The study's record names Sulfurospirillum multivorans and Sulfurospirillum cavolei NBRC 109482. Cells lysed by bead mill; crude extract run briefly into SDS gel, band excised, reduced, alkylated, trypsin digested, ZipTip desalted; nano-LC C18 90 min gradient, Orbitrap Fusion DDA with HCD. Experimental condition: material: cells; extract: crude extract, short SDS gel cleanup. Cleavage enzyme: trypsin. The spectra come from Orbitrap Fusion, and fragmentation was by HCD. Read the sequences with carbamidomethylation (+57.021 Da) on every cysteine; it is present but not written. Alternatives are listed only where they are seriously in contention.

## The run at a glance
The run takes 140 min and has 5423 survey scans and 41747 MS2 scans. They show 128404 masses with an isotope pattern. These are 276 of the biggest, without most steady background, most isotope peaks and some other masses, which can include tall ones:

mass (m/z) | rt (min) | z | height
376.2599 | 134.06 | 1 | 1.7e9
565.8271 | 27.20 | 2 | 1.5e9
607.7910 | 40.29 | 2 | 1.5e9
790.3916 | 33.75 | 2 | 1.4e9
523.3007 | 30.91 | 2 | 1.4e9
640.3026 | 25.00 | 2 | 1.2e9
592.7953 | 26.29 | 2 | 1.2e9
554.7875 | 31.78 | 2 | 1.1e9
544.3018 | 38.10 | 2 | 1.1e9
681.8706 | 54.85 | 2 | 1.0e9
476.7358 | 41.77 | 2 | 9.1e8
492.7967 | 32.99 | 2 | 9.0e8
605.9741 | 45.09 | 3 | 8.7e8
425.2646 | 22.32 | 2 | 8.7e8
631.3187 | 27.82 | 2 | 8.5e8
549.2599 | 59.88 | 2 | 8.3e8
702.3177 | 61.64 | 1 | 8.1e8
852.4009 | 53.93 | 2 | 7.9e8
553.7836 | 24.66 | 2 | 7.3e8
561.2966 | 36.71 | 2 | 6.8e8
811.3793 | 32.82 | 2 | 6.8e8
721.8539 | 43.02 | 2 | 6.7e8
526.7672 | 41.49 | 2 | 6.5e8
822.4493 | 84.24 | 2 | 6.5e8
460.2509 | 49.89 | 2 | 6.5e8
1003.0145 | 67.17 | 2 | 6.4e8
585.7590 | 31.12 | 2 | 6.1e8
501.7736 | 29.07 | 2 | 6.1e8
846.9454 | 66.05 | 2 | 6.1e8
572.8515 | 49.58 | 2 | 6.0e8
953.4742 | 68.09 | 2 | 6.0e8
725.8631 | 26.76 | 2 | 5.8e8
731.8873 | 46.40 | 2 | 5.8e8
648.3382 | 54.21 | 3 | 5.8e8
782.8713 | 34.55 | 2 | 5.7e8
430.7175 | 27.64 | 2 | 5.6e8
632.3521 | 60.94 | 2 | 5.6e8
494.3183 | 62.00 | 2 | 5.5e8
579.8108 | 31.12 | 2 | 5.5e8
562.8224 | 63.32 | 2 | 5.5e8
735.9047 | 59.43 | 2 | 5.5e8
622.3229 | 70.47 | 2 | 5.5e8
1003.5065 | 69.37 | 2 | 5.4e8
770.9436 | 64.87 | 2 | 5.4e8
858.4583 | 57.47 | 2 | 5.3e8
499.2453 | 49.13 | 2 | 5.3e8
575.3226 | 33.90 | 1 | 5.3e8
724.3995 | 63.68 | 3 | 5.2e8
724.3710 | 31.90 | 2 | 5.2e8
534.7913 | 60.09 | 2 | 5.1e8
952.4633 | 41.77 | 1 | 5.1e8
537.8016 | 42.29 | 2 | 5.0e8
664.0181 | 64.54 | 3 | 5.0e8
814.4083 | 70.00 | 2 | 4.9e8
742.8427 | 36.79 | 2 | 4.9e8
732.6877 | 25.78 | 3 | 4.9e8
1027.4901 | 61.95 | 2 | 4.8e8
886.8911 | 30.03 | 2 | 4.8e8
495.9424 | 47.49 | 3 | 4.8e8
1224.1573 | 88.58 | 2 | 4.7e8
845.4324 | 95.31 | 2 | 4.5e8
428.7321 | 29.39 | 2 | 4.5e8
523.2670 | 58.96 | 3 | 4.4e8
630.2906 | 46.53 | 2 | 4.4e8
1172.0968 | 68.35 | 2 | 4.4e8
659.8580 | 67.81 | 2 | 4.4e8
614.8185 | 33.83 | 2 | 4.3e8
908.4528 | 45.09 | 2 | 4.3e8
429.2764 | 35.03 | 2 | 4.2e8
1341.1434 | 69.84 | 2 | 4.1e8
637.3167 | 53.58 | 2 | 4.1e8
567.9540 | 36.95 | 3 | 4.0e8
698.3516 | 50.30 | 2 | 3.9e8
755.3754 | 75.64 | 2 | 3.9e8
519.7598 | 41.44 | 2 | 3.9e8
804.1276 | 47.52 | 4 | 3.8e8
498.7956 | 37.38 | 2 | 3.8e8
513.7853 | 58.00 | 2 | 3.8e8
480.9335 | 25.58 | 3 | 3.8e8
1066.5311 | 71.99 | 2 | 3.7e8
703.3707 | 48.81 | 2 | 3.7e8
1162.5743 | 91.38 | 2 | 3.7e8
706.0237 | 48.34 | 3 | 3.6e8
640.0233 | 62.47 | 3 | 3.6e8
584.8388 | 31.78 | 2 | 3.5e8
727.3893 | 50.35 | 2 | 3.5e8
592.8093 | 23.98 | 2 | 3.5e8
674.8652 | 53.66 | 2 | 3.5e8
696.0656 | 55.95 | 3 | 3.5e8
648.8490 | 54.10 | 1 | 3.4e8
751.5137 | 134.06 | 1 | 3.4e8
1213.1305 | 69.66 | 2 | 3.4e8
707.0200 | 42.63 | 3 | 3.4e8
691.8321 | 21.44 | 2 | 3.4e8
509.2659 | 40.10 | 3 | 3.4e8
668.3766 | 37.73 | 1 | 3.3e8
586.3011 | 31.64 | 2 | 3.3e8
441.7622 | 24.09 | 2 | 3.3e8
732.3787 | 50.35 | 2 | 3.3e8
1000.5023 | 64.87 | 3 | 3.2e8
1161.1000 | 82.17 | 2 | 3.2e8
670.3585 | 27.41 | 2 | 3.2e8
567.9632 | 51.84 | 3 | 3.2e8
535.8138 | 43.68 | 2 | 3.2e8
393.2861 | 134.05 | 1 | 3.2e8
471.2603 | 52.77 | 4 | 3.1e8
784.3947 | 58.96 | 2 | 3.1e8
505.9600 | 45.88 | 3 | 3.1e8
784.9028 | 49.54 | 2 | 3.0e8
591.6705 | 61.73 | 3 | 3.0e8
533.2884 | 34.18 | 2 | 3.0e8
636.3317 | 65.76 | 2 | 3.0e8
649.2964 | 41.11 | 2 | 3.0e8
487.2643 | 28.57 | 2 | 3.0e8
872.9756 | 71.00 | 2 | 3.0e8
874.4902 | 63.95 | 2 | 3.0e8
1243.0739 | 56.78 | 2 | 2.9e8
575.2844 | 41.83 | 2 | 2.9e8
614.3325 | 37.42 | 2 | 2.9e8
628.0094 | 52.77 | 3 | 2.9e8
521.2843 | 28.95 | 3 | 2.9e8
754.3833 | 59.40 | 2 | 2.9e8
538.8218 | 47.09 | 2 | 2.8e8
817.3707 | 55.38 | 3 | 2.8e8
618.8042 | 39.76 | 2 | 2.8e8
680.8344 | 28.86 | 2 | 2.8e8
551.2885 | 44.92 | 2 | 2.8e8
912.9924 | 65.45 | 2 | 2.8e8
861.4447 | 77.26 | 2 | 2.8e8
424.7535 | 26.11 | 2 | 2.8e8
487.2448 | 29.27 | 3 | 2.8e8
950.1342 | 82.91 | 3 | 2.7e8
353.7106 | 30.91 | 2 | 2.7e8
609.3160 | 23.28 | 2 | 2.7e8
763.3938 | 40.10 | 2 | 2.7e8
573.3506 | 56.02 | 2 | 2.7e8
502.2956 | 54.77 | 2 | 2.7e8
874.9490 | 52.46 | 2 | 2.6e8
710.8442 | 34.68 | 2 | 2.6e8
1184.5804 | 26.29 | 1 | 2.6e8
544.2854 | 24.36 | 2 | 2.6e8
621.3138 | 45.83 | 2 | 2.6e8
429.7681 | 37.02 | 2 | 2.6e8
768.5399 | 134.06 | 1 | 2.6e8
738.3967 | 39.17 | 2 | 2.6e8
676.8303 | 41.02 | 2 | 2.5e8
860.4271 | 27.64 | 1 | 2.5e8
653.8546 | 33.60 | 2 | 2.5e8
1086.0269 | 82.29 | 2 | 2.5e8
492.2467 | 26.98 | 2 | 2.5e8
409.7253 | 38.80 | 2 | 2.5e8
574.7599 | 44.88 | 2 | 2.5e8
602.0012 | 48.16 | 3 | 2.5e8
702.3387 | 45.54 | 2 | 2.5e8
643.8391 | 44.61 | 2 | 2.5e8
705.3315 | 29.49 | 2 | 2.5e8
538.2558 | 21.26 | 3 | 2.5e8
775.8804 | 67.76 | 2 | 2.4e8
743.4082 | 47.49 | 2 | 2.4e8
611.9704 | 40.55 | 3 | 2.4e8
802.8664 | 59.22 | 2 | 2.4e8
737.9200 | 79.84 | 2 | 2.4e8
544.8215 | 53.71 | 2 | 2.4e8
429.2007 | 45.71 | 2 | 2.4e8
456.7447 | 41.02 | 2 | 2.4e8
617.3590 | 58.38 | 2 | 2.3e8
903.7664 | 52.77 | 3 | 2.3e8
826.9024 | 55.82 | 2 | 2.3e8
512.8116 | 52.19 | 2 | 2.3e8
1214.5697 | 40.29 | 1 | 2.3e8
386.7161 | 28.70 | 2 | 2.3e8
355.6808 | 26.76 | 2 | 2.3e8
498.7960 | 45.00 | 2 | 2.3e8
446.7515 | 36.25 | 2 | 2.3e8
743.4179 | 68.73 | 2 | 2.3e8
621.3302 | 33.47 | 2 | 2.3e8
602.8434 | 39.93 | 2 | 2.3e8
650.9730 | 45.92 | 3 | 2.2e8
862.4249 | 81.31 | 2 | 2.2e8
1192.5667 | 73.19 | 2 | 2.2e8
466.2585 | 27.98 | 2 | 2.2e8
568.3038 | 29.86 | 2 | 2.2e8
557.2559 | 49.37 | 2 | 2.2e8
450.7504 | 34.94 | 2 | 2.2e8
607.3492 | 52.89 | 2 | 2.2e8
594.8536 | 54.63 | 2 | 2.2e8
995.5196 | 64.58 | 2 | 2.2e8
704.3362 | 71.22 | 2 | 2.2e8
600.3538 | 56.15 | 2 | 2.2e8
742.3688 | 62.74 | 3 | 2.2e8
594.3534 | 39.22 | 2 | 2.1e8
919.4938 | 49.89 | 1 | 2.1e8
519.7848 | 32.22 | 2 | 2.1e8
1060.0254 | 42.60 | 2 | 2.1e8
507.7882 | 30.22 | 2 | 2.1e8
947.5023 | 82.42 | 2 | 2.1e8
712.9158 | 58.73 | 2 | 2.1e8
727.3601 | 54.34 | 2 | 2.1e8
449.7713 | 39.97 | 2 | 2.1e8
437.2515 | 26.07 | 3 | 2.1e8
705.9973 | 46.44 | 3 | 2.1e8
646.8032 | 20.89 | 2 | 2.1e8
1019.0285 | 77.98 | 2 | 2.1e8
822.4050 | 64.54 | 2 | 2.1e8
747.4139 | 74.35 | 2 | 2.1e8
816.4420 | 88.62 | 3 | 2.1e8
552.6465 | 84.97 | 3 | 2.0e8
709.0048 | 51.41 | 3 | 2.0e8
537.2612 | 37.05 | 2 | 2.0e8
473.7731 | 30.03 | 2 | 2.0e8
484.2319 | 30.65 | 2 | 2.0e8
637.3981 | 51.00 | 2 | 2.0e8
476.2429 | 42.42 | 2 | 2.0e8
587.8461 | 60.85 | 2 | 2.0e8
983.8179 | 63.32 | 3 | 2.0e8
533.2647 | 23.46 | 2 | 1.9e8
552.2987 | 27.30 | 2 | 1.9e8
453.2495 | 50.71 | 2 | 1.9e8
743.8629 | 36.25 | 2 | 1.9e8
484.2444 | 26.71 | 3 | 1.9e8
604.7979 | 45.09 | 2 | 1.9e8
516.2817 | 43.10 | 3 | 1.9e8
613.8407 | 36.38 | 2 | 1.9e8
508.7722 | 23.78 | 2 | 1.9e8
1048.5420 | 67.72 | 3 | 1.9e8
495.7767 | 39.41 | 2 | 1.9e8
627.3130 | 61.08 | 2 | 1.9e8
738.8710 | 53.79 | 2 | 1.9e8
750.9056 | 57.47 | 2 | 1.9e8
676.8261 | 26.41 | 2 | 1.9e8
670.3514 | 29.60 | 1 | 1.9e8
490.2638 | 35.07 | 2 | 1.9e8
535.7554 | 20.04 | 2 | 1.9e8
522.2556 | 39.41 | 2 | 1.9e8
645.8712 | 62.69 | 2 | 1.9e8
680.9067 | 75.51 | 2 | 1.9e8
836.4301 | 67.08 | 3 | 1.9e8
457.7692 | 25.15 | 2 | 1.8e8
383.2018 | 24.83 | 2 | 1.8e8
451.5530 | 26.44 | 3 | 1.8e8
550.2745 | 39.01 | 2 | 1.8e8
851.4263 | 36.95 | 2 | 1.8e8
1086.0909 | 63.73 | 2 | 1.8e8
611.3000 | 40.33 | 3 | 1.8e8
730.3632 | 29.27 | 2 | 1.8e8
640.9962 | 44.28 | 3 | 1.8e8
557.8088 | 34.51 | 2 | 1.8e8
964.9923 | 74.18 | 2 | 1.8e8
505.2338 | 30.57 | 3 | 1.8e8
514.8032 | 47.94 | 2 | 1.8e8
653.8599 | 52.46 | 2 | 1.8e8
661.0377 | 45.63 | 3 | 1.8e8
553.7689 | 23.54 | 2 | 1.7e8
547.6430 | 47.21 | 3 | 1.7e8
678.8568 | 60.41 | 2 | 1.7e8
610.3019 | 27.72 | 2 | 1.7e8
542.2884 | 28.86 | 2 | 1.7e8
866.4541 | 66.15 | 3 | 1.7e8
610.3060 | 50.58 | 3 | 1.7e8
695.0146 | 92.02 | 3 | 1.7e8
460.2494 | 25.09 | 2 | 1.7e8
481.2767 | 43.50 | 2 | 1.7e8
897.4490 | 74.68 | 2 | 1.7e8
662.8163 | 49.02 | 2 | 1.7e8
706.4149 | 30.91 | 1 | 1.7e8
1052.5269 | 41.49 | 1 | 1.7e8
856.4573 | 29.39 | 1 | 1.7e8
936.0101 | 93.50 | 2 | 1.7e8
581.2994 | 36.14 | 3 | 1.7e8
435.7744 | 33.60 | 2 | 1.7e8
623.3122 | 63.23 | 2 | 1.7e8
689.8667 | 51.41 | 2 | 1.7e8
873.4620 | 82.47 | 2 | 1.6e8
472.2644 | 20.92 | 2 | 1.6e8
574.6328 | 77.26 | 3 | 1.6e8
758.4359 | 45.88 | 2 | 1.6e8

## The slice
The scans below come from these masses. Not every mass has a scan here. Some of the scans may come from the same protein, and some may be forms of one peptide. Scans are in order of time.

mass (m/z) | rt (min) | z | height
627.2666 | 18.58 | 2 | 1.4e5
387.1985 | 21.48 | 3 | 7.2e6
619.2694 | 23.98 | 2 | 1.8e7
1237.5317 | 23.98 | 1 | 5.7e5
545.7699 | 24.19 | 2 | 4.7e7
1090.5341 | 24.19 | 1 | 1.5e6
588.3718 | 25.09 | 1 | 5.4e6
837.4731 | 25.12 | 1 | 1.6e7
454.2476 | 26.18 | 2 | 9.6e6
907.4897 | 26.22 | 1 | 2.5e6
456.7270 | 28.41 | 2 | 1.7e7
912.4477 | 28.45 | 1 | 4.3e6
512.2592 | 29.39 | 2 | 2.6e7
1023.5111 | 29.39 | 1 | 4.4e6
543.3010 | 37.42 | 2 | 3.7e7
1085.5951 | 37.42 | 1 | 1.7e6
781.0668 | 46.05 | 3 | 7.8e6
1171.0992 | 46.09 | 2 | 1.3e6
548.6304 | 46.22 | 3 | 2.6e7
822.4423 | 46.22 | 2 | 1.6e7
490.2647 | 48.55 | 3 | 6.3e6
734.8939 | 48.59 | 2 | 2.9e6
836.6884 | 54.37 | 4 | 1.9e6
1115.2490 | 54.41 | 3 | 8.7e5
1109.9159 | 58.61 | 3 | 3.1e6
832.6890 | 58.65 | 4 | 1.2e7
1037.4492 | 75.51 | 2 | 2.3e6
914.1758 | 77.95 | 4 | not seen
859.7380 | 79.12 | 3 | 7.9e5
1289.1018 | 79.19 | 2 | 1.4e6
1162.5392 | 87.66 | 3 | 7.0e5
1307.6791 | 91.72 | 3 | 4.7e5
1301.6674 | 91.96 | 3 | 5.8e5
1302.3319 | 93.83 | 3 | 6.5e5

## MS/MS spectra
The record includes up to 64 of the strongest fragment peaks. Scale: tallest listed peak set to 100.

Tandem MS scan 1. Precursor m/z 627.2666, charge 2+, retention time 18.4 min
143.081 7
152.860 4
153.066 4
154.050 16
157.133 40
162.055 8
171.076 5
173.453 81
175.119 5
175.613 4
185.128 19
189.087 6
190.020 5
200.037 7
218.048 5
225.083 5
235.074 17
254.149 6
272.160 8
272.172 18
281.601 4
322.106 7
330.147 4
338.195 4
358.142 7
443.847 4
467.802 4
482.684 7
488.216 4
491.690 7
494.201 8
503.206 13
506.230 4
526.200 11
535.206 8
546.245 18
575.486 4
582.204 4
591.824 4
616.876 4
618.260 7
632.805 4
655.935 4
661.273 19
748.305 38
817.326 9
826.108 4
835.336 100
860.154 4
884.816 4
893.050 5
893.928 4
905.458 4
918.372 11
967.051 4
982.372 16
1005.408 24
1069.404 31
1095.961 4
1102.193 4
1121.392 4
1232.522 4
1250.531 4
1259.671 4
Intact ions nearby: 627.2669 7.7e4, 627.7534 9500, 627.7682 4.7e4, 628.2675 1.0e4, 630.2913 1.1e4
Peak identities:
175.119: y1
272.172: y2
546.245: y4
661.273: y5
748.305: y6
835.336: y7
491.690: y8²⁺
1069.404: y9
535.206: y9²⁺
185.128: b2
272.160: b3
506.230: b5
817.326: y7-H2O
918.372: y8-CH4SO
482.684: y8-H2O²⁺
1005.408: y9-CH4SO
503.206: y9-CH4SO²⁺
526.200: y9-H2O²⁺
254.149: b3-H2O
488.216: b5-H2O
157.133: a2
618.260: precursor-H2O²⁺
235.074: int. SM[Oxidation]
322.106: int. SM[Oxidation]S
Interpretation: ALSM[Oxidation]SSDCNPR - very strong
Protein: Phosphoribosylformylglycinamidine synthase subunit PurL (purL, A0AA86AMW5)

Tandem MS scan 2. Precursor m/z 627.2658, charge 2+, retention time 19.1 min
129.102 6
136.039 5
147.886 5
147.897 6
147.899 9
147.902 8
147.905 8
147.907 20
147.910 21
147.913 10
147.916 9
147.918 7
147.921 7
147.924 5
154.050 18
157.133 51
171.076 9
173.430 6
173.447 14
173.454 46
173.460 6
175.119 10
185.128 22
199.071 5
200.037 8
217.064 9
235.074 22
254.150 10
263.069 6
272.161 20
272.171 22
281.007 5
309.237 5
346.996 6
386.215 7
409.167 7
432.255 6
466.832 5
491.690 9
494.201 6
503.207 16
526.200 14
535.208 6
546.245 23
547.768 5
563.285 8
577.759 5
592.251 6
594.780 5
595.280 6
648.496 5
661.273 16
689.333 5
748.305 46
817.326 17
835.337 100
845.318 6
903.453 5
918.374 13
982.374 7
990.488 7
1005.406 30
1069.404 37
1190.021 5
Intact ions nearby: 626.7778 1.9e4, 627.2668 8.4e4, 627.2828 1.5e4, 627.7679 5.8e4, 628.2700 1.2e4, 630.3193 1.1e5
The same precursor as scan 1. Recurring here: scan 1's y2, y4, y5, y6, y7, y8²⁺, y9 and y9²⁺.
Peak identities:
175.119: y1
272.171: y2
386.215: y3
546.245: y4
661.273: y5
748.305: y6
835.337: y7
491.690: y8²⁺
1069.404: y9
535.208: y9²⁺
185.128: b2
272.161: b3
817.326: y7-H2O
409.167: y7-H2O²⁺
918.374: y8-CH4SO
1005.406: y9-CH4SO
503.207: y9-CH4SO²⁺
526.200: y9-H2O²⁺
254.150: b3-H2O
157.133: a2
217.064: int. SM[Oxidation]-H2O
235.074: int. SM[Oxidation]
Interpretation: ALSM[Oxidation]SSDCNPR - very strong
Protein: Phosphoribosylformylglycinamidine synthase subunit PurL (purL, A0AA86AMW5)

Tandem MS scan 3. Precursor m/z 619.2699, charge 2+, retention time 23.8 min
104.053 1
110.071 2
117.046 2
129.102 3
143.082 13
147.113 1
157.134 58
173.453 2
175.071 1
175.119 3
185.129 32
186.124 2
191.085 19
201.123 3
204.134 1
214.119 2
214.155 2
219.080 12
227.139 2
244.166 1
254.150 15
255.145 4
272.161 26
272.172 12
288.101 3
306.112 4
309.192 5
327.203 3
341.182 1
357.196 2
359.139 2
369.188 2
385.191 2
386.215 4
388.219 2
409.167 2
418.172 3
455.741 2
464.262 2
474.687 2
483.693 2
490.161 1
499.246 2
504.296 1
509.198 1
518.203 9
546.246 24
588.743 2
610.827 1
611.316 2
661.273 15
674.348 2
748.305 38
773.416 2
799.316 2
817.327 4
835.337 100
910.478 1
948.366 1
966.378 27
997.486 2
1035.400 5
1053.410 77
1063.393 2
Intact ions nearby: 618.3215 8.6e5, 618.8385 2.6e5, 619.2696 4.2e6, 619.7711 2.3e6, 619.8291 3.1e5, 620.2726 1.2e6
Compared with scan 2, the neutral mass is about 15.99 Da lighter. Recurring here: scan 2's b3, y1, y2, y3, y4, y5, y6 and y7. Moved by the same mass, divided by the ion's charge: scan 2's y8²⁺ to 483.693, y9 to 1053.410.
Peak identities:
175.119: y1
272.172: y2
386.215: y3
546.246: y4
661.273: y5
748.305: y6
835.337: y7
418.172: y7²⁺
483.693: y8²⁺
1053.410: y9
185.129: b2
272.161: b3
255.145: y2-NH3
369.188: y3-NH3
817.327: y7-H2O
409.167: y7-H2O²⁺
474.687: y8-H2O²⁺
1035.400: y9-H2O
518.203: y9-H2O²⁺
254.150: b3-H2O
385.191: b4-H2O
157.134: a2
244.166: a3
175.071: int. SS
191.085: int. SM-CO
201.123: int. LS
219.080: int. SM
288.101: int. SMS-H2O
306.112: int. SMS
104.053: M immonium
Interpretation: ALSMSSDCNPR - very strong
Protein: Phosphoribosylformylglycinamidine synthase subunit PurL (purL, A0AA86AMW5)

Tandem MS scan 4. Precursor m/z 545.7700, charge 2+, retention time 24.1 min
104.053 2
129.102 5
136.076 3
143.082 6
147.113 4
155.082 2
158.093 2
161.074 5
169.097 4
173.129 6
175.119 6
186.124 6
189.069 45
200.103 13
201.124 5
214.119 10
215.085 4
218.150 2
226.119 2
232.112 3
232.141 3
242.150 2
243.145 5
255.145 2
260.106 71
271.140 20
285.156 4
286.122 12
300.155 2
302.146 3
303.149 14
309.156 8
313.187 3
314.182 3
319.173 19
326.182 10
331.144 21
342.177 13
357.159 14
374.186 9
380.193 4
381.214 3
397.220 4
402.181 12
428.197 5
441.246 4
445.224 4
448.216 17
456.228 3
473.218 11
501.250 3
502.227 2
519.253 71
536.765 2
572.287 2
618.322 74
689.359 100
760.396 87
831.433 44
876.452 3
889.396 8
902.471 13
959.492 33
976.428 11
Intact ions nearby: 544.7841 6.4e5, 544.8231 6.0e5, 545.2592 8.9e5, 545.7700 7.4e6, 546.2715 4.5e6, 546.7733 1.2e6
Peak identities:
175.119: y1
232.141: y2
319.173: y3
448.216: y4
519.253: y5
618.322: y6
689.359: y7
760.396: y8
831.433: y9
902.471: y10
959.492: y11
189.069: b2
260.106: b3
331.144: b4
402.181: b5
473.218: b6
572.287: b7
158.093: y1-NH3
302.146: y3-NH3
502.227: y5-NH3
161.074: a2
232.112: a3
303.149: a4
374.186: a5
445.224: a6
536.765: precursor-H2O²⁺
143.082: int. AA
200.103: int. GAA
214.119: int. AAA
242.150: int. AAV
271.140: int. GAAA
285.156: int. AAAA
300.155: int. VAE
313.187: int. AAAV
104.053: M immonium
Interpretation: MGAAAAVAESGR - very strong
Protein: Phosphoribosylformylglycinamidine synthase subunit PurL (purL, A0AA86AMW5)

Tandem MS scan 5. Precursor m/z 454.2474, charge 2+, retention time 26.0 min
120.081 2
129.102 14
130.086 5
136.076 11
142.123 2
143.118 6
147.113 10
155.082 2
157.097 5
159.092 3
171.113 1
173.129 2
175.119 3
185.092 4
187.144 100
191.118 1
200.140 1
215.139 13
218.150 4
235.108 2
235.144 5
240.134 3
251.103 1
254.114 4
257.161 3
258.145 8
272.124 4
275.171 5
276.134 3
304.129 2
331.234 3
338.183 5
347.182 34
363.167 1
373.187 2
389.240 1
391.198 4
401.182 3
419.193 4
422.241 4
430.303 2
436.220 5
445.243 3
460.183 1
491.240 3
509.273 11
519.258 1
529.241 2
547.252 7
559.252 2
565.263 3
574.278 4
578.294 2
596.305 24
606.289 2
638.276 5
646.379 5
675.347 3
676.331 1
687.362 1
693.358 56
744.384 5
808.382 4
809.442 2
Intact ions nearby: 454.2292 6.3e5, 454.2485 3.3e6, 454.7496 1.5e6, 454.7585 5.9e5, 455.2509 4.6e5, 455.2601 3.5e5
Peak identities:
147.113: y1
275.171: y2
422.241: y3
509.273: y4
596.305: y5
693.358: y6
347.182: y6²⁺
215.139: b2
129.102: y1-H2O
130.086: y1-NH3
257.161: y2-H2O
258.145: y2-NH3
578.294: y5-H2O
675.347: y6-H2O
676.331: y6-NH3
187.144: a2
445.243: precursor-H2O²⁺
157.097: int. PS-CO
185.092: int. PS
235.108: int. SF
254.114: int. PSS-H2O
272.124: int. PSS
276.134: int. FQ
363.167: int. SFQ
419.193: int. PSSF
547.252: int. PSSFQ
120.081: F immonium
Interpretation: TLPSSFQK - very strong
Protein: Phosphoribosylformylglycinamidine synthase subunit PurL (purL, A0AA86AMW5)

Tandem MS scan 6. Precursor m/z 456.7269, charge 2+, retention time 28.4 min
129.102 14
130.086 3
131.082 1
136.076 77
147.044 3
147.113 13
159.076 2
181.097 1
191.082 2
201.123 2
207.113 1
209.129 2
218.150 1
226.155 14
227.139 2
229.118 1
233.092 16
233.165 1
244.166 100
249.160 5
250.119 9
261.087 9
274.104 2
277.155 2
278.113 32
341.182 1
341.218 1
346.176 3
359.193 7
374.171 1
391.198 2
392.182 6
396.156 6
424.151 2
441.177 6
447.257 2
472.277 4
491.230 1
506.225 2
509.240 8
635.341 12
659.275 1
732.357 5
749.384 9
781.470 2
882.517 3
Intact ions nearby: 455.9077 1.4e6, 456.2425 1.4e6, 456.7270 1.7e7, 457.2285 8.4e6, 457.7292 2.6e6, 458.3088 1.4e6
Peak identities:
147.113: y1
244.166: y2
359.193: y3
472.277: y4
635.341: y5
749.384: y6
278.113: b2
441.177: b3
129.102: y1-H2O
130.086: y1-NH3
226.155: y2-H2O
227.139: y2-NH3
341.182: y3-H2O
732.357: y6-NH3
261.087: b2-NH3
424.151: b3-NH3
250.119: a2
201.123: int. ID-CO
229.118: int. ID
249.160: int. YI-CO
277.155: int. YI
391.198: int. NYI
392.182: int. YID
506.225: int. NYID
136.076: Y immonium
Interpretation: YNYIDPK - very strong
Protein: Phosphoribosylformylglycinamidine synthase subunit PurL (purL, A0AA86AMW5)

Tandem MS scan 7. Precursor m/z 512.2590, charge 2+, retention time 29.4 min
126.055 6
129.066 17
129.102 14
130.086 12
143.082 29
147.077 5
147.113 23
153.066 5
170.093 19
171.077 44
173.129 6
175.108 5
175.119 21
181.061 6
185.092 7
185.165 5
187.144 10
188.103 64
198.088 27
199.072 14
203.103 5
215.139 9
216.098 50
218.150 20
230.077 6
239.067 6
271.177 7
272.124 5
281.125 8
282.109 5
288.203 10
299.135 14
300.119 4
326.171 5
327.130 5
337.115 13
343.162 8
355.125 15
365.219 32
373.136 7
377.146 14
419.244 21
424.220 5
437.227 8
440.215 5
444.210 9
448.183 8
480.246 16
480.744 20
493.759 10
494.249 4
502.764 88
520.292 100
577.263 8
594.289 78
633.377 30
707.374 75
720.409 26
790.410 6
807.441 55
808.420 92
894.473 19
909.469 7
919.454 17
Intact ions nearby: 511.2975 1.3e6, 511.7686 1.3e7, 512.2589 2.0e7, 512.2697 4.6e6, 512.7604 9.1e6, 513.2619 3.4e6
Peak identities:
147.113: y1
218.150: y2
365.219: y3
480.246: y4
594.289: y5
707.374: y6
808.420: y7
909.469: y8
216.098: b2
129.102: y1-H2O
130.086: y1-NH3
577.263: y5-NH3
790.410: y7-H2O
198.088: b2-H2O
199.072: b2-NH3
299.135: b3-H2O
300.119: b3-NH3
188.103: a2
175.108: int. TT-CO
185.092: int. TT-H2O
187.144: int. TI-CO
203.103: int. TT
215.139: int. TI
230.077: int. ND
343.162: int. IND
377.146: int. NDF
444.210: int. TIND
448.183: int. NDFA
Interpretation: NTTINDFAK - very strong
Protein: Phosphoribosylformylglycinamidine synthase subunit PurL (purL, A0AA86AMW5)

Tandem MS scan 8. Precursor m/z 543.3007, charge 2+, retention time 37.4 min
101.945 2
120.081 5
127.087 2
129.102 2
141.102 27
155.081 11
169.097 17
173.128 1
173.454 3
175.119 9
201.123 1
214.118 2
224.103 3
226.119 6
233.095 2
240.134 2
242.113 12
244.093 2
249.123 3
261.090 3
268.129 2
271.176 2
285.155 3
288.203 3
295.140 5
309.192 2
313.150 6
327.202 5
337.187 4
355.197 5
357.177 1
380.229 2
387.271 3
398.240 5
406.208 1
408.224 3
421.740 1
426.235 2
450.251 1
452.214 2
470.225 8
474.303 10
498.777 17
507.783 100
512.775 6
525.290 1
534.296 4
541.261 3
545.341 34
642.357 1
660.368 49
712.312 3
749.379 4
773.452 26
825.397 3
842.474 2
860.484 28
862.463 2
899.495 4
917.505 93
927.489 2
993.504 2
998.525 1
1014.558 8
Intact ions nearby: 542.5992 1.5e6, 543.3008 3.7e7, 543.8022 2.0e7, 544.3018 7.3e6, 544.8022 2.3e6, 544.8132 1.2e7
Peak identities:
175.119: y1
288.203: y2
387.271: y3
474.303: y4
545.341: y5
660.368: y6
773.452: y7
860.484: y8
917.505: y9
1014.558: y10
507.783: y10²⁺
169.097: b2
226.119: b3
313.150: b4
426.235: b5
541.261: b6
271.176: y2-NH3
642.357: y6-H2O
842.474: y8-H2O
421.740: y8-H2O²⁺
899.495: y9-H2O
450.251: y9-H2O²⁺
498.777: y10-H2O²⁺
295.140: b4-H2O
408.224: b5-H2O
141.102: a2
285.155: a4
398.240: a5
534.296: precursor-H2O²⁺
127.087: int. PG-CO
155.081: int. PG
173.128: int. SL-CO
201.123: int. SL
224.103: int. PGS-H2O
242.113: int. PGS
355.197: int. PGSL
470.225: int. PGSLD
Interpretation: APGSLDASVIR - very strong
Protein: Phosphoribosylformylglycinamidine synthase subunit PurL (purL, A0AA86AMW5)

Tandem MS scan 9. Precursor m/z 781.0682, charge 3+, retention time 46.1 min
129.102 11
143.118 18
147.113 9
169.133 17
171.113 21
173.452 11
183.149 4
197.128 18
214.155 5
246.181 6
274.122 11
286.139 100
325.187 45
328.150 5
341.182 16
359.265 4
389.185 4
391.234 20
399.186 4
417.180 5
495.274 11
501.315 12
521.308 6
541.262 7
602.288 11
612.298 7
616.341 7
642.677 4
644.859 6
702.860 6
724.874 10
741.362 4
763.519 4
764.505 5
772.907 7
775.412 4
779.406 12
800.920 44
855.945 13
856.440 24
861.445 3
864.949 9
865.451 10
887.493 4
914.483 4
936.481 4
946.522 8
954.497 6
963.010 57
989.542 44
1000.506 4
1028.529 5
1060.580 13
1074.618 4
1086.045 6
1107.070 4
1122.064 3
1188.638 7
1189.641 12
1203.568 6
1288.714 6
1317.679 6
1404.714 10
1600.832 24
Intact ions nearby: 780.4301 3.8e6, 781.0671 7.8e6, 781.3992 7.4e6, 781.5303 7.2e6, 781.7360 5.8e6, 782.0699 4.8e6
Peak identities:
147.113: y1
501.315: y4
616.341: y5
779.406: y6
989.542: y8
495.274: y8²⁺
1060.580: y9
1188.638: y10
1317.679: y11
1404.714: y12
702.860: y12²⁺
1600.832: y14
800.920: y14²⁺
864.949: y15²⁺
914.483: y16²⁺
963.010: y17²⁺
1028.529: y18²⁺
1086.045: y19²⁺
171.113: b2
286.139: b3
417.180: b4
741.362: b7
129.102: y1-H2O
855.945: y15-H2O²⁺
856.440: y15-NH3²⁺
954.497: y17-NH3²⁺
143.118: a2
389.185: a4
169.133: int. PV-CO
197.128: int. PV
325.187: int. PVQ
521.308: int. PVQPV
541.262: int. PVSEQ
612.298: int. PVSEQA
865.451: y15²⁺ iso1
Interpretation: VADMPVQPVSEQAPIYDRPTK - very strong
Protein: Phosphoribosylformylglycinamidine synthase subunit PurL (purL, A0AA86AMW5)

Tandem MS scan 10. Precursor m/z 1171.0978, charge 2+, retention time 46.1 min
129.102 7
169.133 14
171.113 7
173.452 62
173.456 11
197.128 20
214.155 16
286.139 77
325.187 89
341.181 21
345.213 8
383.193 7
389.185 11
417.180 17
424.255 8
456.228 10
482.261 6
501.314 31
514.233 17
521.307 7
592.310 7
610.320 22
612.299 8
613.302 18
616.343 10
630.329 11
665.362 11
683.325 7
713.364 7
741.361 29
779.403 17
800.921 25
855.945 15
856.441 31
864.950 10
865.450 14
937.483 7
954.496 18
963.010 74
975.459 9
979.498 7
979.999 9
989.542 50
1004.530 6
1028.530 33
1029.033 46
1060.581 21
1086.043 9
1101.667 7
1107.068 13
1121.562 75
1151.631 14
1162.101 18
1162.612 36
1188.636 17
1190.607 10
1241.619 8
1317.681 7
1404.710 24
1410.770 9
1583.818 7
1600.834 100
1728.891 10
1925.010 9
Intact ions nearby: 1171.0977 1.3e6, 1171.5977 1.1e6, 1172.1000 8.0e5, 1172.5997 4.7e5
Same neutral mass as scan 9, in a different charge state and at about the same time. Shared peaks include that scan's y11, y12, y14, y14²⁺, y15²⁺, y17²⁺, y18²⁺ and y19²⁺.
Peak identities:
345.213: y3
501.314: y4
616.343: y5
779.403: y6
989.542: y8
1060.581: y9
1188.636: y10
1317.681: y11
1404.710: y12
1600.834: y14
800.921: y14²⁺
1728.891: y15
864.950: y15²⁺
1925.010: y17
963.010: y17²⁺
1028.530: y18²⁺
1086.043: y19²⁺
1121.562: y20²⁺
171.113: b2
286.139: b3
417.180: b4
514.233: b5
613.302: b6
741.361: b7
937.483: b9
129.102: y1-H2O
1583.818: y14-NH3
855.945: y15-H2O²⁺
856.441: y15-NH3²⁺
954.496: y17-NH3²⁺
389.185: a4
713.364: a7
1162.101: precursor-H2O²⁺
169.133: int. PV-CO
197.128: int. PV
325.187: int. PVQ
424.255: int. VQPV
456.228: int. MPVQ
521.307: int. PVQPV
612.299: int. PVSEQA
865.450: y15²⁺ iso1
1029.033: y18²⁺ iso1
1162.612: precursor-H2O²⁺ iso1
Interpretation: VADMPVQPVSEQAPIYDRPTK - very strong
Protein: Phosphoribosylformylglycinamidine synthase subunit PurL (purL, A0AA86AMW5)

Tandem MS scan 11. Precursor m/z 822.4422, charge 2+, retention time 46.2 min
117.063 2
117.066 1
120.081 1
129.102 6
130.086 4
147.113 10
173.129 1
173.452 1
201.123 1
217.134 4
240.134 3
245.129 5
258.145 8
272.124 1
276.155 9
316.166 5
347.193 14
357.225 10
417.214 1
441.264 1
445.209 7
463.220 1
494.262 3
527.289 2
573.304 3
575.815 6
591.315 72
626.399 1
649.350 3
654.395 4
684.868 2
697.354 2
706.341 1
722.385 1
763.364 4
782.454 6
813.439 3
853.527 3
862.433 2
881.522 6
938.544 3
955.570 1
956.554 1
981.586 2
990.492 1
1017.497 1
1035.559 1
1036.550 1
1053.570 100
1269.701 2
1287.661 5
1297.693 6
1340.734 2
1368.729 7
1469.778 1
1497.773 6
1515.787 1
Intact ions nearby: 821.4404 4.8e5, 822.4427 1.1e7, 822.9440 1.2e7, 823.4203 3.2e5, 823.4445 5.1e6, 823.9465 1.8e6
Peak identities:
147.113: y1
276.155: y2
347.193: y3
494.262: y4
591.315: y5
706.341: y6
763.364: y7
862.433: y8
990.492: y9
1287.661: y12
722.385: y13²⁺
201.123: b2
357.225: b3
654.395: b6
782.454: b7
881.522: b8
441.264: b8²⁺
938.544: b9
1053.570: b10
527.289: b10²⁺
575.815: b11²⁺
1297.693: b12
649.350: b12²⁺
1368.729: b13
684.868: b13²⁺
1497.773: b14
129.102: y1-H2O
130.086: y1-NH3
258.145: y2-H2O
573.304: y5-H2O
1035.559: b10-H2O
1036.550: b10-NH3
173.129: a2
626.399: a6
853.527: a8
1269.701: a12
1340.734: a13
1469.778: a14
813.439: precursor-H2O²⁺
217.134: int. PF-CO
245.129: int. PF
272.124: int. VGD
316.166: int. PFA
445.209: int. PFAE
120.081: F immonium
Interpretation: SLRPTVQVGDPFAEK - very strong
Protein: Phosphoribosylformylglycinamidine synthase subunit PurL (purL, A0AA86AMW5)

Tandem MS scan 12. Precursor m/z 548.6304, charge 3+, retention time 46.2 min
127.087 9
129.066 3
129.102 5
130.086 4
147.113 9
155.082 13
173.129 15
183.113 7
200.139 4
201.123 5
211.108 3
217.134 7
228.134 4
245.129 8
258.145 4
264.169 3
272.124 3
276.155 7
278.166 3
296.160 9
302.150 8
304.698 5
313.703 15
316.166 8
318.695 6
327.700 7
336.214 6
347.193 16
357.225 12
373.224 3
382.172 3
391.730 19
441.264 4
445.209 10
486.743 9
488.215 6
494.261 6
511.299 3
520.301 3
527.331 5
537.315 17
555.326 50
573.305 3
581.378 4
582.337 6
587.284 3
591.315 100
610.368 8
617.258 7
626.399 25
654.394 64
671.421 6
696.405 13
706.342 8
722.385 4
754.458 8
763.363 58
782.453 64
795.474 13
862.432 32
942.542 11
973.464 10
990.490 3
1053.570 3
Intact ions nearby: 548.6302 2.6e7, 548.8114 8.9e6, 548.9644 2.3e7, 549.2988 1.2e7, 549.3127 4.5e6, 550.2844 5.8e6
Same neutral mass as scan 11, at another charge and at about the same time. Shared peaks include that scan's y3, y4, y5, y6, y7, y8, y9 and y13²⁺.
Peak identities:
147.113: y1
276.155: y2
347.193: y3
494.261: y4
591.315: y5
296.160: y5²⁺
706.342: y6
763.363: y7
862.432: y8
990.490: y9
722.385: y13²⁺
201.123: b2
357.225: b3
555.326: b5
278.166: b5²⁺
654.394: b6
327.700: b6²⁺
782.453: b7
391.730: b7²⁺
441.264: b8²⁺
1053.570: b10
129.102: y1-H2O
130.086: y1-NH3
258.145: y2-H2O
573.305: y5-H2O
973.464: y9-NH3
486.743: y9-H2O²⁺
183.113: b2-H2O
537.315: b5-H2O
318.695: b6-H2O²⁺
173.129: a2
527.331: a5
626.399: a6
754.458: a7
200.139: int. VQ-CO
217.134: int. PF-CO
228.134: int. VQ
245.129: int. PF
272.124: int. VGD
316.166: int. PFA
445.209: int. PFAE
Interpretation: SLRPTVQVGDPFAEK - very strong
Protein: Phosphoribosylformylglycinamidine synthase subunit PurL (purL, A0AA86AMW5)

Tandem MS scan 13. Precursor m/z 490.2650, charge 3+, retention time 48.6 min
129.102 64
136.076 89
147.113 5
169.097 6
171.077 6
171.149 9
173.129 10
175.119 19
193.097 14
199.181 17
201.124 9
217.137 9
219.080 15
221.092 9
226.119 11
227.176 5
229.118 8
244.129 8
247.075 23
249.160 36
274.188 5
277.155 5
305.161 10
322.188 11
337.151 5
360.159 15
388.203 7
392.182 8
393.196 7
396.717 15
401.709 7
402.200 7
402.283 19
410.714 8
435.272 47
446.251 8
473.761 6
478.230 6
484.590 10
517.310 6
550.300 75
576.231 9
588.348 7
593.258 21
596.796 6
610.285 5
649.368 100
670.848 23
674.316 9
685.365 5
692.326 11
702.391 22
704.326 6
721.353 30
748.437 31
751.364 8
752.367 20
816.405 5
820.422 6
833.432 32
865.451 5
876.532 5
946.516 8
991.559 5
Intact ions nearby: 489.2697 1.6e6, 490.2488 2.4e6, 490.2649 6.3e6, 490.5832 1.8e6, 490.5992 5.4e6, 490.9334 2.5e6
Peak identities:
175.119: y1
322.188: y2
435.272: y3
550.300: y4
649.368: y5
748.437: y6
876.532: y7
991.559: y8
670.848: y11²⁺
478.230: b4
593.258: b5
721.353: b6
820.422: b7
410.714: b7²⁺
305.161: y2-NH3
169.097: b2-NH3
576.231: b5-NH3
704.326: b6-NH3
401.709: b7-H2O²⁺
402.200: b7-NH3²⁺
484.590: precursor-NH3³⁺
193.097: int. GY-CO
201.124: int. DI-CO
221.092: int. GY
229.118: int. DI
244.129: int. DK
136.076: Y immonium
Interpretation: KGYEDKVVDIFR - very strong
Protein: Phosphoribosylformylglycinamidine synthase subunit PurL (purL, A0AA86AMW5)
Probably mixed in: YLDMIMNADVRK (3+), giving y1 147.113, b2 277.155, b3 392.182, y3 402.283, y4 517.310, y5 588.348, y6 702.391, y7 833.432, y8 946.516

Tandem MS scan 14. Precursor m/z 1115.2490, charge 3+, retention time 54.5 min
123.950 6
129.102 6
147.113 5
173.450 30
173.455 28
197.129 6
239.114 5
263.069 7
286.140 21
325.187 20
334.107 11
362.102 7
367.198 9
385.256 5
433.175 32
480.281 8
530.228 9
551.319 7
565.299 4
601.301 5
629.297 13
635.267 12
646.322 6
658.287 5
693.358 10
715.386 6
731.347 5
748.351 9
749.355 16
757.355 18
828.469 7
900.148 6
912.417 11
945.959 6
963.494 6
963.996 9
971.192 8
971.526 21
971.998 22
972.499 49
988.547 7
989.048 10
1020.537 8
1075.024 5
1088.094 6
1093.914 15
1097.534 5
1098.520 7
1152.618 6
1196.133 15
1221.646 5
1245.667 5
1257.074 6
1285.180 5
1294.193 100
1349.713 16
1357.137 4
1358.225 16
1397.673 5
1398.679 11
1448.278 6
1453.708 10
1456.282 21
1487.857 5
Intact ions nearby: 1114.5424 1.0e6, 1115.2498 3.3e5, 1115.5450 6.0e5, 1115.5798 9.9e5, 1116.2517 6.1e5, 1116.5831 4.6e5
Peak identities:
147.113: y1
1487.857: y13
988.547: y17²⁺
1088.094: y19²⁺
1152.618: y20²⁺
1196.133: y21²⁺
1245.667: y22²⁺
1294.193: y23²⁺
1358.225: y24²⁺
1456.282: y26²⁺
286.140: b3
433.175: b4
530.228: b5
629.297: b6
757.355: b7
129.102: y1-H2O
1285.180: y23-H2O²⁺
1349.713: y24-NH3²⁺
565.299: b6-CH4SO
693.358: b7-CH4SO
1097.534: b20-NH3²⁺
601.301: a6
1093.914: precursor-CH4SO³⁺
325.187: int. PVQ
334.107: int. ADM[Oxidation]
989.048: y17²⁺ iso1
Interpretation: VADM[Oxidation]PVQPVSEQAPIYDRPTKEPAYLATIK - strong
Protein: Phosphoribosylformylglycinamidine synthase subunit PurL (purL, A0AA86AMW5)

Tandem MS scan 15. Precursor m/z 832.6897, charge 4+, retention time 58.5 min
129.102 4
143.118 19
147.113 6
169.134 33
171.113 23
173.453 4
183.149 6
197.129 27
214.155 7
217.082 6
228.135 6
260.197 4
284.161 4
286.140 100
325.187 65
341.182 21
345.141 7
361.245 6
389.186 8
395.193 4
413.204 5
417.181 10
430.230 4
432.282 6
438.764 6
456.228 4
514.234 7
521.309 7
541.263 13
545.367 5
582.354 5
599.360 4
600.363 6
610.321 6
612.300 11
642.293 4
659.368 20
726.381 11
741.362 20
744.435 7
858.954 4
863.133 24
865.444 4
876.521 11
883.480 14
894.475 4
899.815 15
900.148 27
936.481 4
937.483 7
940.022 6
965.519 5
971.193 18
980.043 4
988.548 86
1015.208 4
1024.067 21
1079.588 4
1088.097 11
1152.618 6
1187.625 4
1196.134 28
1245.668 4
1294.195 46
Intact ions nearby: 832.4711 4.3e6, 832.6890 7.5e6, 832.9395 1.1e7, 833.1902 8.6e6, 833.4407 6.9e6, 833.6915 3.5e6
Relative to scan 14, this peptide measures about 16.00 Da lighter. Shared peaks include that scan's b3, y1, y17²⁺, y19²⁺, y20²⁺, y21²⁺, y22²⁺ and y23²⁺. Shifted by that mass: scan 14's b4 to 417.181, b5 to 514.234, b7 to 741.362.
Peak identities:
147.113: y1
260.197: y2
361.245: y3
432.282: y4
545.367: y5
876.521: y8
438.764: y8²⁺
744.435: y13²⁺
883.480: y15²⁺
940.022: y16²⁺
988.548: y17²⁺
659.368: y17³⁺
1024.067: y18²⁺
1088.097: y19²⁺
1152.618: y20²⁺
1196.134: y21²⁺
1245.668: y22²⁺
1294.195: y23²⁺
863.133: y23³⁺
971.193: y26³⁺
171.113: b2
286.140: b3
417.181: b4
514.234: b5
741.362: b7
937.483: b9
129.102: y1-H2O
980.043: y17-NH3²⁺
1079.588: y19-NH3²⁺
1187.625: y21-NH3²⁺
143.118: a2
389.186: a4
169.134: int. PV-CO
197.129: int. PV
217.082: int. SE
228.135: int. VQ
284.161: int. PVS
325.187: int. PVQ
345.141: int. SEQ
413.204: int. PVSE
456.228: int. MPVQ
521.309: int. PVQPV
541.263: int. PVSEQ
612.300: int. PVSEQA
Interpretation: VADMPVQPVSEQAPIYDRPTKEPAYLATIK - very strong
Protein: Phosphoribosylformylglycinamidine synthase subunit PurL (purL, A0AA86AMW5)

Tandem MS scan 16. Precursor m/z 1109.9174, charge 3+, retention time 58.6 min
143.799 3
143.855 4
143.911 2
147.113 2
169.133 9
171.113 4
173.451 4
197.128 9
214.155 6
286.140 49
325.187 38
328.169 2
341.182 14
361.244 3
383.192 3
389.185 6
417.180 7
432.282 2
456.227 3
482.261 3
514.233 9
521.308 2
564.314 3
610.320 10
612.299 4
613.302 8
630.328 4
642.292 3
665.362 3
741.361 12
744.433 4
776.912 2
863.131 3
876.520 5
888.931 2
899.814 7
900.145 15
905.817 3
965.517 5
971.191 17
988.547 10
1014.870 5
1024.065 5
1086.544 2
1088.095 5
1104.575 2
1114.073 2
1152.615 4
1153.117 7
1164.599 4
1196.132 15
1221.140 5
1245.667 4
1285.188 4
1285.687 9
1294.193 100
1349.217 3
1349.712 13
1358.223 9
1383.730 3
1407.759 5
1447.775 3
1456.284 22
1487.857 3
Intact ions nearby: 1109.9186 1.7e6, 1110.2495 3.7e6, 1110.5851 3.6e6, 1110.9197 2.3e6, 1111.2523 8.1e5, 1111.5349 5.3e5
The same neutral mass as scan 15, at another charge and at about the same time. Recurring here: that scan's y13²⁺, y17²⁺, y18²⁺, y19²⁺, y20²⁺, y21²⁺, y22²⁺ and y23²⁺.
Peak identities:
147.113: y1
361.244: y3
432.282: y4
876.520: y8
1487.857: y13
744.433: y13²⁺
988.547: y17²⁺
1024.065: y18²⁺
1088.095: y19²⁺
1152.615: y20²⁺
1196.132: y21²⁺
1245.667: y22²⁺
1294.193: y23²⁺
1358.223: y24²⁺
1407.759: y25²⁺
1456.284: y26²⁺
1014.870: y27³⁺
171.113: b2
286.140: b3
417.180: b4
514.233: b5
613.302: b6
741.361: b7
1285.188: y23-H2O²⁺
1285.687: y23-NH3²⁺
1349.217: y24-H2O²⁺
1349.712: y24-NH3²⁺
1447.775: y26-NH3²⁺
389.185: a4
169.133: int. PV-CO
197.128: int. PV
325.187: int. PVQ
328.169: int. MPV
456.227: int. MPVQ
521.308: int. PVQPV
612.299: int. PVSEQA
1153.117: y20²⁺ iso1
Interpretation: VADMPVQPVSEQAPIYDRPTKEPAYLATIK - very strong
Protein: Phosphoribosylformylglycinamidine synthase subunit PurL (purL, A0AA86AMW5)

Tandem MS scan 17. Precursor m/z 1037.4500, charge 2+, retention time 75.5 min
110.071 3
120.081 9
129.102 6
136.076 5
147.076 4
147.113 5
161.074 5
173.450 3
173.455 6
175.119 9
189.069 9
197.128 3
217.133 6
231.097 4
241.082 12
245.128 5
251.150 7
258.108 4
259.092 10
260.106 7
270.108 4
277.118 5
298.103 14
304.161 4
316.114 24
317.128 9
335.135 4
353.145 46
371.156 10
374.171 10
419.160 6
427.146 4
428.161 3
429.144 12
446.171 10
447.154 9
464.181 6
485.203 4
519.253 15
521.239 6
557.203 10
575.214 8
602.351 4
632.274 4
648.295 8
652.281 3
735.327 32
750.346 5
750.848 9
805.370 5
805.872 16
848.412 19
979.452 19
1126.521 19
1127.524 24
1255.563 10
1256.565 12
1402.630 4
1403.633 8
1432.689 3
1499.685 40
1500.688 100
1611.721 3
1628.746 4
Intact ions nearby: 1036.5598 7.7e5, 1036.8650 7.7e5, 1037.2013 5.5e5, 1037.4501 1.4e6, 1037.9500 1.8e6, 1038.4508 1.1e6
Peak identities:
175.119: y1
304.161: y2
519.253: y4
648.295: y5
735.327: y6
848.412: y7
979.452: y8
1126.521: y9
1255.563: y10
1402.630: y11
1499.685: y12
750.346: y12²⁺
259.092: b2
316.114: b3
447.154: b4
575.214: b5
805.370: y13-H2O²⁺
241.082: b2-H2O
298.103: b3-H2O
429.144: b4-H2O
557.203: b5-H2O
231.097: a2
419.160: a4
161.074: int. GM-CO
189.069: int. GM
217.133: int. PF-CO
245.128: int. PF
258.108: int. QE
260.106: int. MQ
277.118: int. FE
317.128: int. GMQ
374.171: int. PFE
446.171: int. EGMQ
521.239: int. PFEF
652.281: int. PFEFM
120.081: F immonium
750.848: y12²⁺ iso1
1127.524: y9 iso1
1256.565: y10 iso1
Interpretation: EEGMQPFEFMLSESQER - very strong
Protein: Phosphoribosylformylglycinamidine synthase subunit PurL (purL, A0AA86AMW5)

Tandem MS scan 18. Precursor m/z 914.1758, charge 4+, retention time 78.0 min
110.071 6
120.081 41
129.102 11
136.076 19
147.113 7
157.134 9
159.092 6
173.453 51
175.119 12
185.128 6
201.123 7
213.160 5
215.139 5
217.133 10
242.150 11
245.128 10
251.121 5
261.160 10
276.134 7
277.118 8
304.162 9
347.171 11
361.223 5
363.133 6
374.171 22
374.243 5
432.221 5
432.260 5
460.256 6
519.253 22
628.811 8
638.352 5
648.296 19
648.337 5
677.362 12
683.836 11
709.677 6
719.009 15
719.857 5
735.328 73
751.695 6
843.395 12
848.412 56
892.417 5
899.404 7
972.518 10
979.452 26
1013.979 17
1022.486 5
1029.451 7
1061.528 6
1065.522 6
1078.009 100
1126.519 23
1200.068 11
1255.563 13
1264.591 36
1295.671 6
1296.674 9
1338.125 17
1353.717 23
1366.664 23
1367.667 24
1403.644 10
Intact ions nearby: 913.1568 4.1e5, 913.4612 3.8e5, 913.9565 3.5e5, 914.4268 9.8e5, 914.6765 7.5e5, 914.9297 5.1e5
Compared with scan 17, the neutral mass is about 1579.79 Da heavier. The peaks in common include that scan's y2, y4, y5, y6, y7, y8, y9 and y10.
Peak identities:
175.119: y1
304.162: y2
432.221: y3
519.253: y4
648.296: y5
735.328: y6
848.412: y7
979.452: y8
1126.519: y9
1255.563: y10
1029.451: b10
628.811: b12²⁺
1013.979: b19²⁺
1078.009: b20²⁺
719.009: b20³⁺
1200.068: b22²⁺
1264.591: b23²⁺
843.395: b23³⁺
1338.125: b24²⁺
892.417: b24³⁺
1403.644: b25²⁺
251.121: y4-H2O²⁺
899.404: y15-H2O²⁺
201.123: int. LS
217.133: int. PF-CO
245.128: int. PF
277.118: int. FE
374.171: int. PFE
110.071: H immonium
120.081: F immonium
Interpretation: SGSGMIMHLDKVPAREEGMQPFEFMLSESQER - strong
Protein: Phosphoribosylformylglycinamidine synthase subunit PurL (purL, A0AA86AMW5)

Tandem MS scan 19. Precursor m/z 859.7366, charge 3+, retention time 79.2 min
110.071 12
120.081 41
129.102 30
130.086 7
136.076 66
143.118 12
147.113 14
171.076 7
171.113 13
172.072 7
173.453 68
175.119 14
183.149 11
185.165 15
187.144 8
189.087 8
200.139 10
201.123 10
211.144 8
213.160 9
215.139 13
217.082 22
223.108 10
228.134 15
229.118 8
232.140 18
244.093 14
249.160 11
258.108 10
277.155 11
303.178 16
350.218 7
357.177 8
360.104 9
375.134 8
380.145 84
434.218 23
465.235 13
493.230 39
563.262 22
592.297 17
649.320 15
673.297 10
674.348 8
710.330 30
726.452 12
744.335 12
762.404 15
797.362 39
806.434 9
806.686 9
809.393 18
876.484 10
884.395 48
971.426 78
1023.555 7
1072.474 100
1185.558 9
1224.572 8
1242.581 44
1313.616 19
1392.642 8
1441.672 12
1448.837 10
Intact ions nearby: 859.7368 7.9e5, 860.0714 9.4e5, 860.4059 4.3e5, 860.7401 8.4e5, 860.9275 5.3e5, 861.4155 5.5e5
Peak identities:
175.119: y1
232.140: y2
303.178: y3
434.218: y4
563.262: y5
710.330: y6
797.362: y7
884.395: y8
971.426: y9
1072.474: y10
1185.558: y11
1242.581: y12
1313.616: y13
1441.672: y15
217.082: b2
380.145: b3
493.230: b4
592.297: b5
649.320: b6
762.404: b7
1392.642: b14
1224.572: y12-H2O
189.087: a2
465.235: a4
143.118: int. GI-CO
171.113: int. GI
185.165: int. IV-CO
187.144: int. LT-CO
213.160: int. IV
215.139: int. LT
244.093: int. QD
249.160: int. YI-CO
277.155: int. YI
357.177: int. IQD
375.134: int. QDM
120.081: F immonium
136.076: Y immonium
Interpretation: TDYIVGIQDMGAAGLTSSSFEMAGR - very strong
Protein: Phosphoribosylformylglycinamidine synthase subunit PurL (purL, A0AA86AMW5)

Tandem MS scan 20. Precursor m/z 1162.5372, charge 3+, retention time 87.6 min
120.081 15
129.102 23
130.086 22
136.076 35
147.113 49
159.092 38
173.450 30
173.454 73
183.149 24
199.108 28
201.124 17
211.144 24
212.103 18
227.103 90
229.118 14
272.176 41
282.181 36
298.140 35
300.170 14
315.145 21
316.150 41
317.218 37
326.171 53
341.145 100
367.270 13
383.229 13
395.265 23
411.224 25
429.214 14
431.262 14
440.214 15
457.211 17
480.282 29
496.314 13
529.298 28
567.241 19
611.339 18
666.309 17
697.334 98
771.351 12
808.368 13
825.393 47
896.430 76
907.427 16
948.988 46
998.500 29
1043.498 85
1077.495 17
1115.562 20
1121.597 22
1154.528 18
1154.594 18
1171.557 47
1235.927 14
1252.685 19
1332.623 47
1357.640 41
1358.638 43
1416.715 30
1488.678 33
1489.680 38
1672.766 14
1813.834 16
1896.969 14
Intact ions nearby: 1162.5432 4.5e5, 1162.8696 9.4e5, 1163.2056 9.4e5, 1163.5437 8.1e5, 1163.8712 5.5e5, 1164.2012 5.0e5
Peak identities:
147.113: y1
317.218: y3
480.282: y4
697.334: y6
825.393: y7
896.430: y8
1043.498: y9
1171.557: y10
1357.640: y11
1488.678: y12
1813.834: y15
907.427: y15²⁺
1077.495: y18²⁺
211.144: b2
282.181: b3
395.265: b4
496.314: b5
611.339: b6
998.500: b9
1332.623: b12
1672.766: b15
129.102: y1-H2O
130.086: y1-NH3
808.368: y7-NH3
1154.528: y10-NH3
183.149: a2
367.270: a4
199.108: int. PE-CO
201.124: int. EV-CO
212.103: int. NP
227.103: int. PE
229.118: int. EV
315.145: int. WQ
326.171: int. PEV
341.145: int. NPE
440.214: int. NPEV
457.211: int. PEVM
567.241: int. PENPE
666.309: int. PENPEV
771.351: int. PEVMWQ
120.081: F immonium
136.076: Y immonium
159.092: W immonium
1358.638: y11 iso1
1489.680: y12 iso1
Interpretation: PLAITDCLNYGNPENPEVMWQFAQGCYGIK - very strong
Protein: Phosphoribosylformylglycinamidine synthase subunit PurL (purL, A0AA86AMW5)

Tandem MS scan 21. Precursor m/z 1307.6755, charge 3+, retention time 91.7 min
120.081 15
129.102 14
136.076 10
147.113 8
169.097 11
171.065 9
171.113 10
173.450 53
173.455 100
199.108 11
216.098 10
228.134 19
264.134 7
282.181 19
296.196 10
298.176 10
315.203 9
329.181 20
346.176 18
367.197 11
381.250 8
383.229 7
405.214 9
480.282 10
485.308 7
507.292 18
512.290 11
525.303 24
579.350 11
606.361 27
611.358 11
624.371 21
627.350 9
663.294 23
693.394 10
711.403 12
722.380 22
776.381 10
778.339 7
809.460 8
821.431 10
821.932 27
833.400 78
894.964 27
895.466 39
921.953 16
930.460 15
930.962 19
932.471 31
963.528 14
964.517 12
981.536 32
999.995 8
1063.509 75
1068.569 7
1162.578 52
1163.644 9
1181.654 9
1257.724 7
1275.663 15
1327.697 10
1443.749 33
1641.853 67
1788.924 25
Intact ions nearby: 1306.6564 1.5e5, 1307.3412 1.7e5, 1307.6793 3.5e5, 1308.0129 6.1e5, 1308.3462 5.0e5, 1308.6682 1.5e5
Peak identities:
147.113: y1
663.294: y6
776.381: y7
833.400: y8
932.471: y9
1063.509: y10
1162.578: y11
1275.663: y12
1443.749: y14
722.380: y14²⁺
228.134: b2
329.181: b3
525.303: b5
624.371: b6
711.403: b7
981.536: b10
1068.569: b11
1181.654: b12
129.102: y1-H2O
507.292: b5-H2O
606.361: b6-H2O
693.394: b7-H2O
963.528: b10-H2O
964.517: b10-NH3
1163.644: b12-H2O
1327.697: b13-NH3
169.097: int. PA
171.113: int. GL
199.108: int. TP
216.098: int. NT
282.181: int. PAI
296.196: int. PVV
298.176: int. TPV
381.250: int. PAIV
383.229: int. PVVS
512.290: int. PAIVM
611.358: int. PAIVMV
120.081: F immonium
136.076: Y immonium
Interpretation: LNTPVVSGNVSLYNETNGVGVFP[Oxidation]TPAIVMVGLNDDATK selected as M+2 - strong
Protein: Phosphoribosylformylglycinamidine synthase subunit PurL (purL, A0AA86AMW5)

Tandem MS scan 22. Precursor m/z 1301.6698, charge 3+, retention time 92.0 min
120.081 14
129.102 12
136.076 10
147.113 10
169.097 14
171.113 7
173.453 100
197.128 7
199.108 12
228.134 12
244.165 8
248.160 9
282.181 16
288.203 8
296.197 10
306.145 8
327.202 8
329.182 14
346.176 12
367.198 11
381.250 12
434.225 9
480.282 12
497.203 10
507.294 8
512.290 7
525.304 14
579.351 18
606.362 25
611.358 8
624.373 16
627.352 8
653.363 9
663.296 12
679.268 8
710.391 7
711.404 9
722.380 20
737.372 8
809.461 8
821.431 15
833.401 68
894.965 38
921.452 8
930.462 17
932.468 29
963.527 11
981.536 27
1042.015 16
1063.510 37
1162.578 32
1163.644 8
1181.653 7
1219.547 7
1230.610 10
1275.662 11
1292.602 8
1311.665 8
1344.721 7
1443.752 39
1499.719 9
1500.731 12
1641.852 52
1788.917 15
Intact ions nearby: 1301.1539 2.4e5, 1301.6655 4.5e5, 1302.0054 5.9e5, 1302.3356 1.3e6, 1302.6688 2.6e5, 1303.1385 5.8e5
Peak identities:
147.113: y1
248.160: y2
434.225: y4
663.296: y6
833.401: y8
932.468: y9
1063.510: y10
1162.578: y11
1275.662: y12
1443.752: y14
722.380: y14²⁺
1641.852: y16
821.431: y16²⁺
1788.917: y17
894.965: y17²⁺
228.134: b2
329.182: b3
525.304: b5
624.373: b6
711.404: b7
981.536: b10
1181.653: b12
1344.721: b13
129.102: y1-H2O
507.294: b5-H2O
606.362: b6-H2O
963.527: b10-H2O
1163.644: b12-H2O
169.097: int. PA
171.113: int. GL
197.128: int. PV
199.108: int. TP
282.181: int. PAI
296.197: int. PVV
346.176: int. FPT
367.198: int. PTPA
381.250: int. PAIV
480.282: int. PTPAI
512.290: int. PAIVM
579.351: int. PTPAIV
611.358: int. PAIVMV
120.081: F immonium
136.076: Y immonium
Interpretation: LNTPVVSGNVSLYNETNGVGVFPTPAIVMVGLNDDATK - very strong
Protein: Phosphoribosylformylglycinamidine synthase subunit PurL (purL, A0AA86AMW5)

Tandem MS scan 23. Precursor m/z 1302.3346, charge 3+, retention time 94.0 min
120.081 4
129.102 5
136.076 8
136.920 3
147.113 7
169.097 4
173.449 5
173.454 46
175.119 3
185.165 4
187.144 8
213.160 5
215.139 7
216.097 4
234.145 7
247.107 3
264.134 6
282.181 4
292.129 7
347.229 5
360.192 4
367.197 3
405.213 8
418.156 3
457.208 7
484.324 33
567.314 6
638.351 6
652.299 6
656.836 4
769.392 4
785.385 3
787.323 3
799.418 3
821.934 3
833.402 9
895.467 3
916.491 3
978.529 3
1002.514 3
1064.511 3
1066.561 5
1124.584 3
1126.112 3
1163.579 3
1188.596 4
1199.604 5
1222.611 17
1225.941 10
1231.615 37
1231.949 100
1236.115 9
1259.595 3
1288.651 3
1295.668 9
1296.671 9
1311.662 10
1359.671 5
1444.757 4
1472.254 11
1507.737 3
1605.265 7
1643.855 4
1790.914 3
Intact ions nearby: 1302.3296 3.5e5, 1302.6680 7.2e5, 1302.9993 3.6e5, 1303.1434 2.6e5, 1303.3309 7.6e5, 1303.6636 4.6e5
Peak identities: no ion series assigned
Interpretation: no peptide assigned

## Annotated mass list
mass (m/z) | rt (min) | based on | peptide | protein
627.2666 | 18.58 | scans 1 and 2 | ALSM[Oxidation]SSDCNPR | purL
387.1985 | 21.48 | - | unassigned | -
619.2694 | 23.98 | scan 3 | ALSMSSDCNPR | purL
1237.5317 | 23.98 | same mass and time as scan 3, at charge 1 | ALSMSSDCNPR | purL
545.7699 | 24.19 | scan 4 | MGAAAAVAESGR | purL
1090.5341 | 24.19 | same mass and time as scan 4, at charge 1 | MGAAAAVAESGR | purL
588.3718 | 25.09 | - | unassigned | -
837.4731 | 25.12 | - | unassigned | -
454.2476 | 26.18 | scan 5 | TLPSSFQK | purL
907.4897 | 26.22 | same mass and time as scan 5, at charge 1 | TLPSSFQK | purL
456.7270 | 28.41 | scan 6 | YNYIDPK | purL
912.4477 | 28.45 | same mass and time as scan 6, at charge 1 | YNYIDPK | purL
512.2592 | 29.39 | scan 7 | NTTINDFAK | purL
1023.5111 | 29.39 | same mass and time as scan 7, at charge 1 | NTTINDFAK | purL
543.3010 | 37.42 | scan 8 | APGSLDASVIR | purL
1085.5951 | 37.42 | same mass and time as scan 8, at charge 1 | APGSLDASVIR | purL
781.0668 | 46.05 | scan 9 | VADMPVQPVSEQAPIYDRPTK | purL
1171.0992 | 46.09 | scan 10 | VADMPVQPVSEQAPIYDRPTK | purL
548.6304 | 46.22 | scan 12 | SLRPTVQVGDPFAEK | purL
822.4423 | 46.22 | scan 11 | SLRPTVQVGDPFAEK | purL
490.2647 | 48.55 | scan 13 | KGYEDKVVDIFR | purL
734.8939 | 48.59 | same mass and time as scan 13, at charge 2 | KGYEDKVVDIFR | purL
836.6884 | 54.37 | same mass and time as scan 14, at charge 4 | VADM[Oxidation]PVQPVSEQAPIYDRPTKEPAYLATIK | purL
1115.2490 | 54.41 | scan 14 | VADM[Oxidation]PVQPVSEQAPIYDRPTKEPAYLATIK | purL
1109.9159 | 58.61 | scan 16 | VADMPVQPVSEQAPIYDRPTKEPAYLATIK | purL
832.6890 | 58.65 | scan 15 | VADMPVQPVSEQAPIYDRPTKEPAYLATIK | purL
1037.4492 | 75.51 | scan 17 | EEGMQPFEFMLSESQER | purL
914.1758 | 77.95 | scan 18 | SGSGMIMHLDKVPAREEGMQPFEFMLSESQER | purL
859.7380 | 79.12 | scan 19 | TDYIVGIQDMGAAGLTSSSFEMAGR | purL
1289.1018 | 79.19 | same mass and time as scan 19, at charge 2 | TDYIVGIQDMGAAGLTSSSFEMAGR | purL
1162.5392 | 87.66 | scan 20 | PLAITDCLNYGNPENPEVMWQFAQGCYGIK | purL
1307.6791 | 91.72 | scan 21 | LNTPVVSGNVSLYNETNGVGVFP[Oxidation]TPAIVMVGLNDDATK selected as M+2 | purL
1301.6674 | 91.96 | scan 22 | LNTPVVSGNVSLYNETNGVGVFPTPAIVMVGLNDDATK | purL
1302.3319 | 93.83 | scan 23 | unassigned | -

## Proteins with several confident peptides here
- Scans 1, 2, 3, 4, 5, 6, 7, 8, 9, 10, 11, 12, 13, 14, 15, 16, 17, 18, 19, 20, 21 and 22: 15 peptides of Phosphoribosylformylglycinamidine synthase subunit PurL (purL, A0AA86AMW5). These scans cover residues 234-248, 260-316, 323-334, 361-399, 436-446, 453-482, 491-520 and 526-571 of its 733 residues.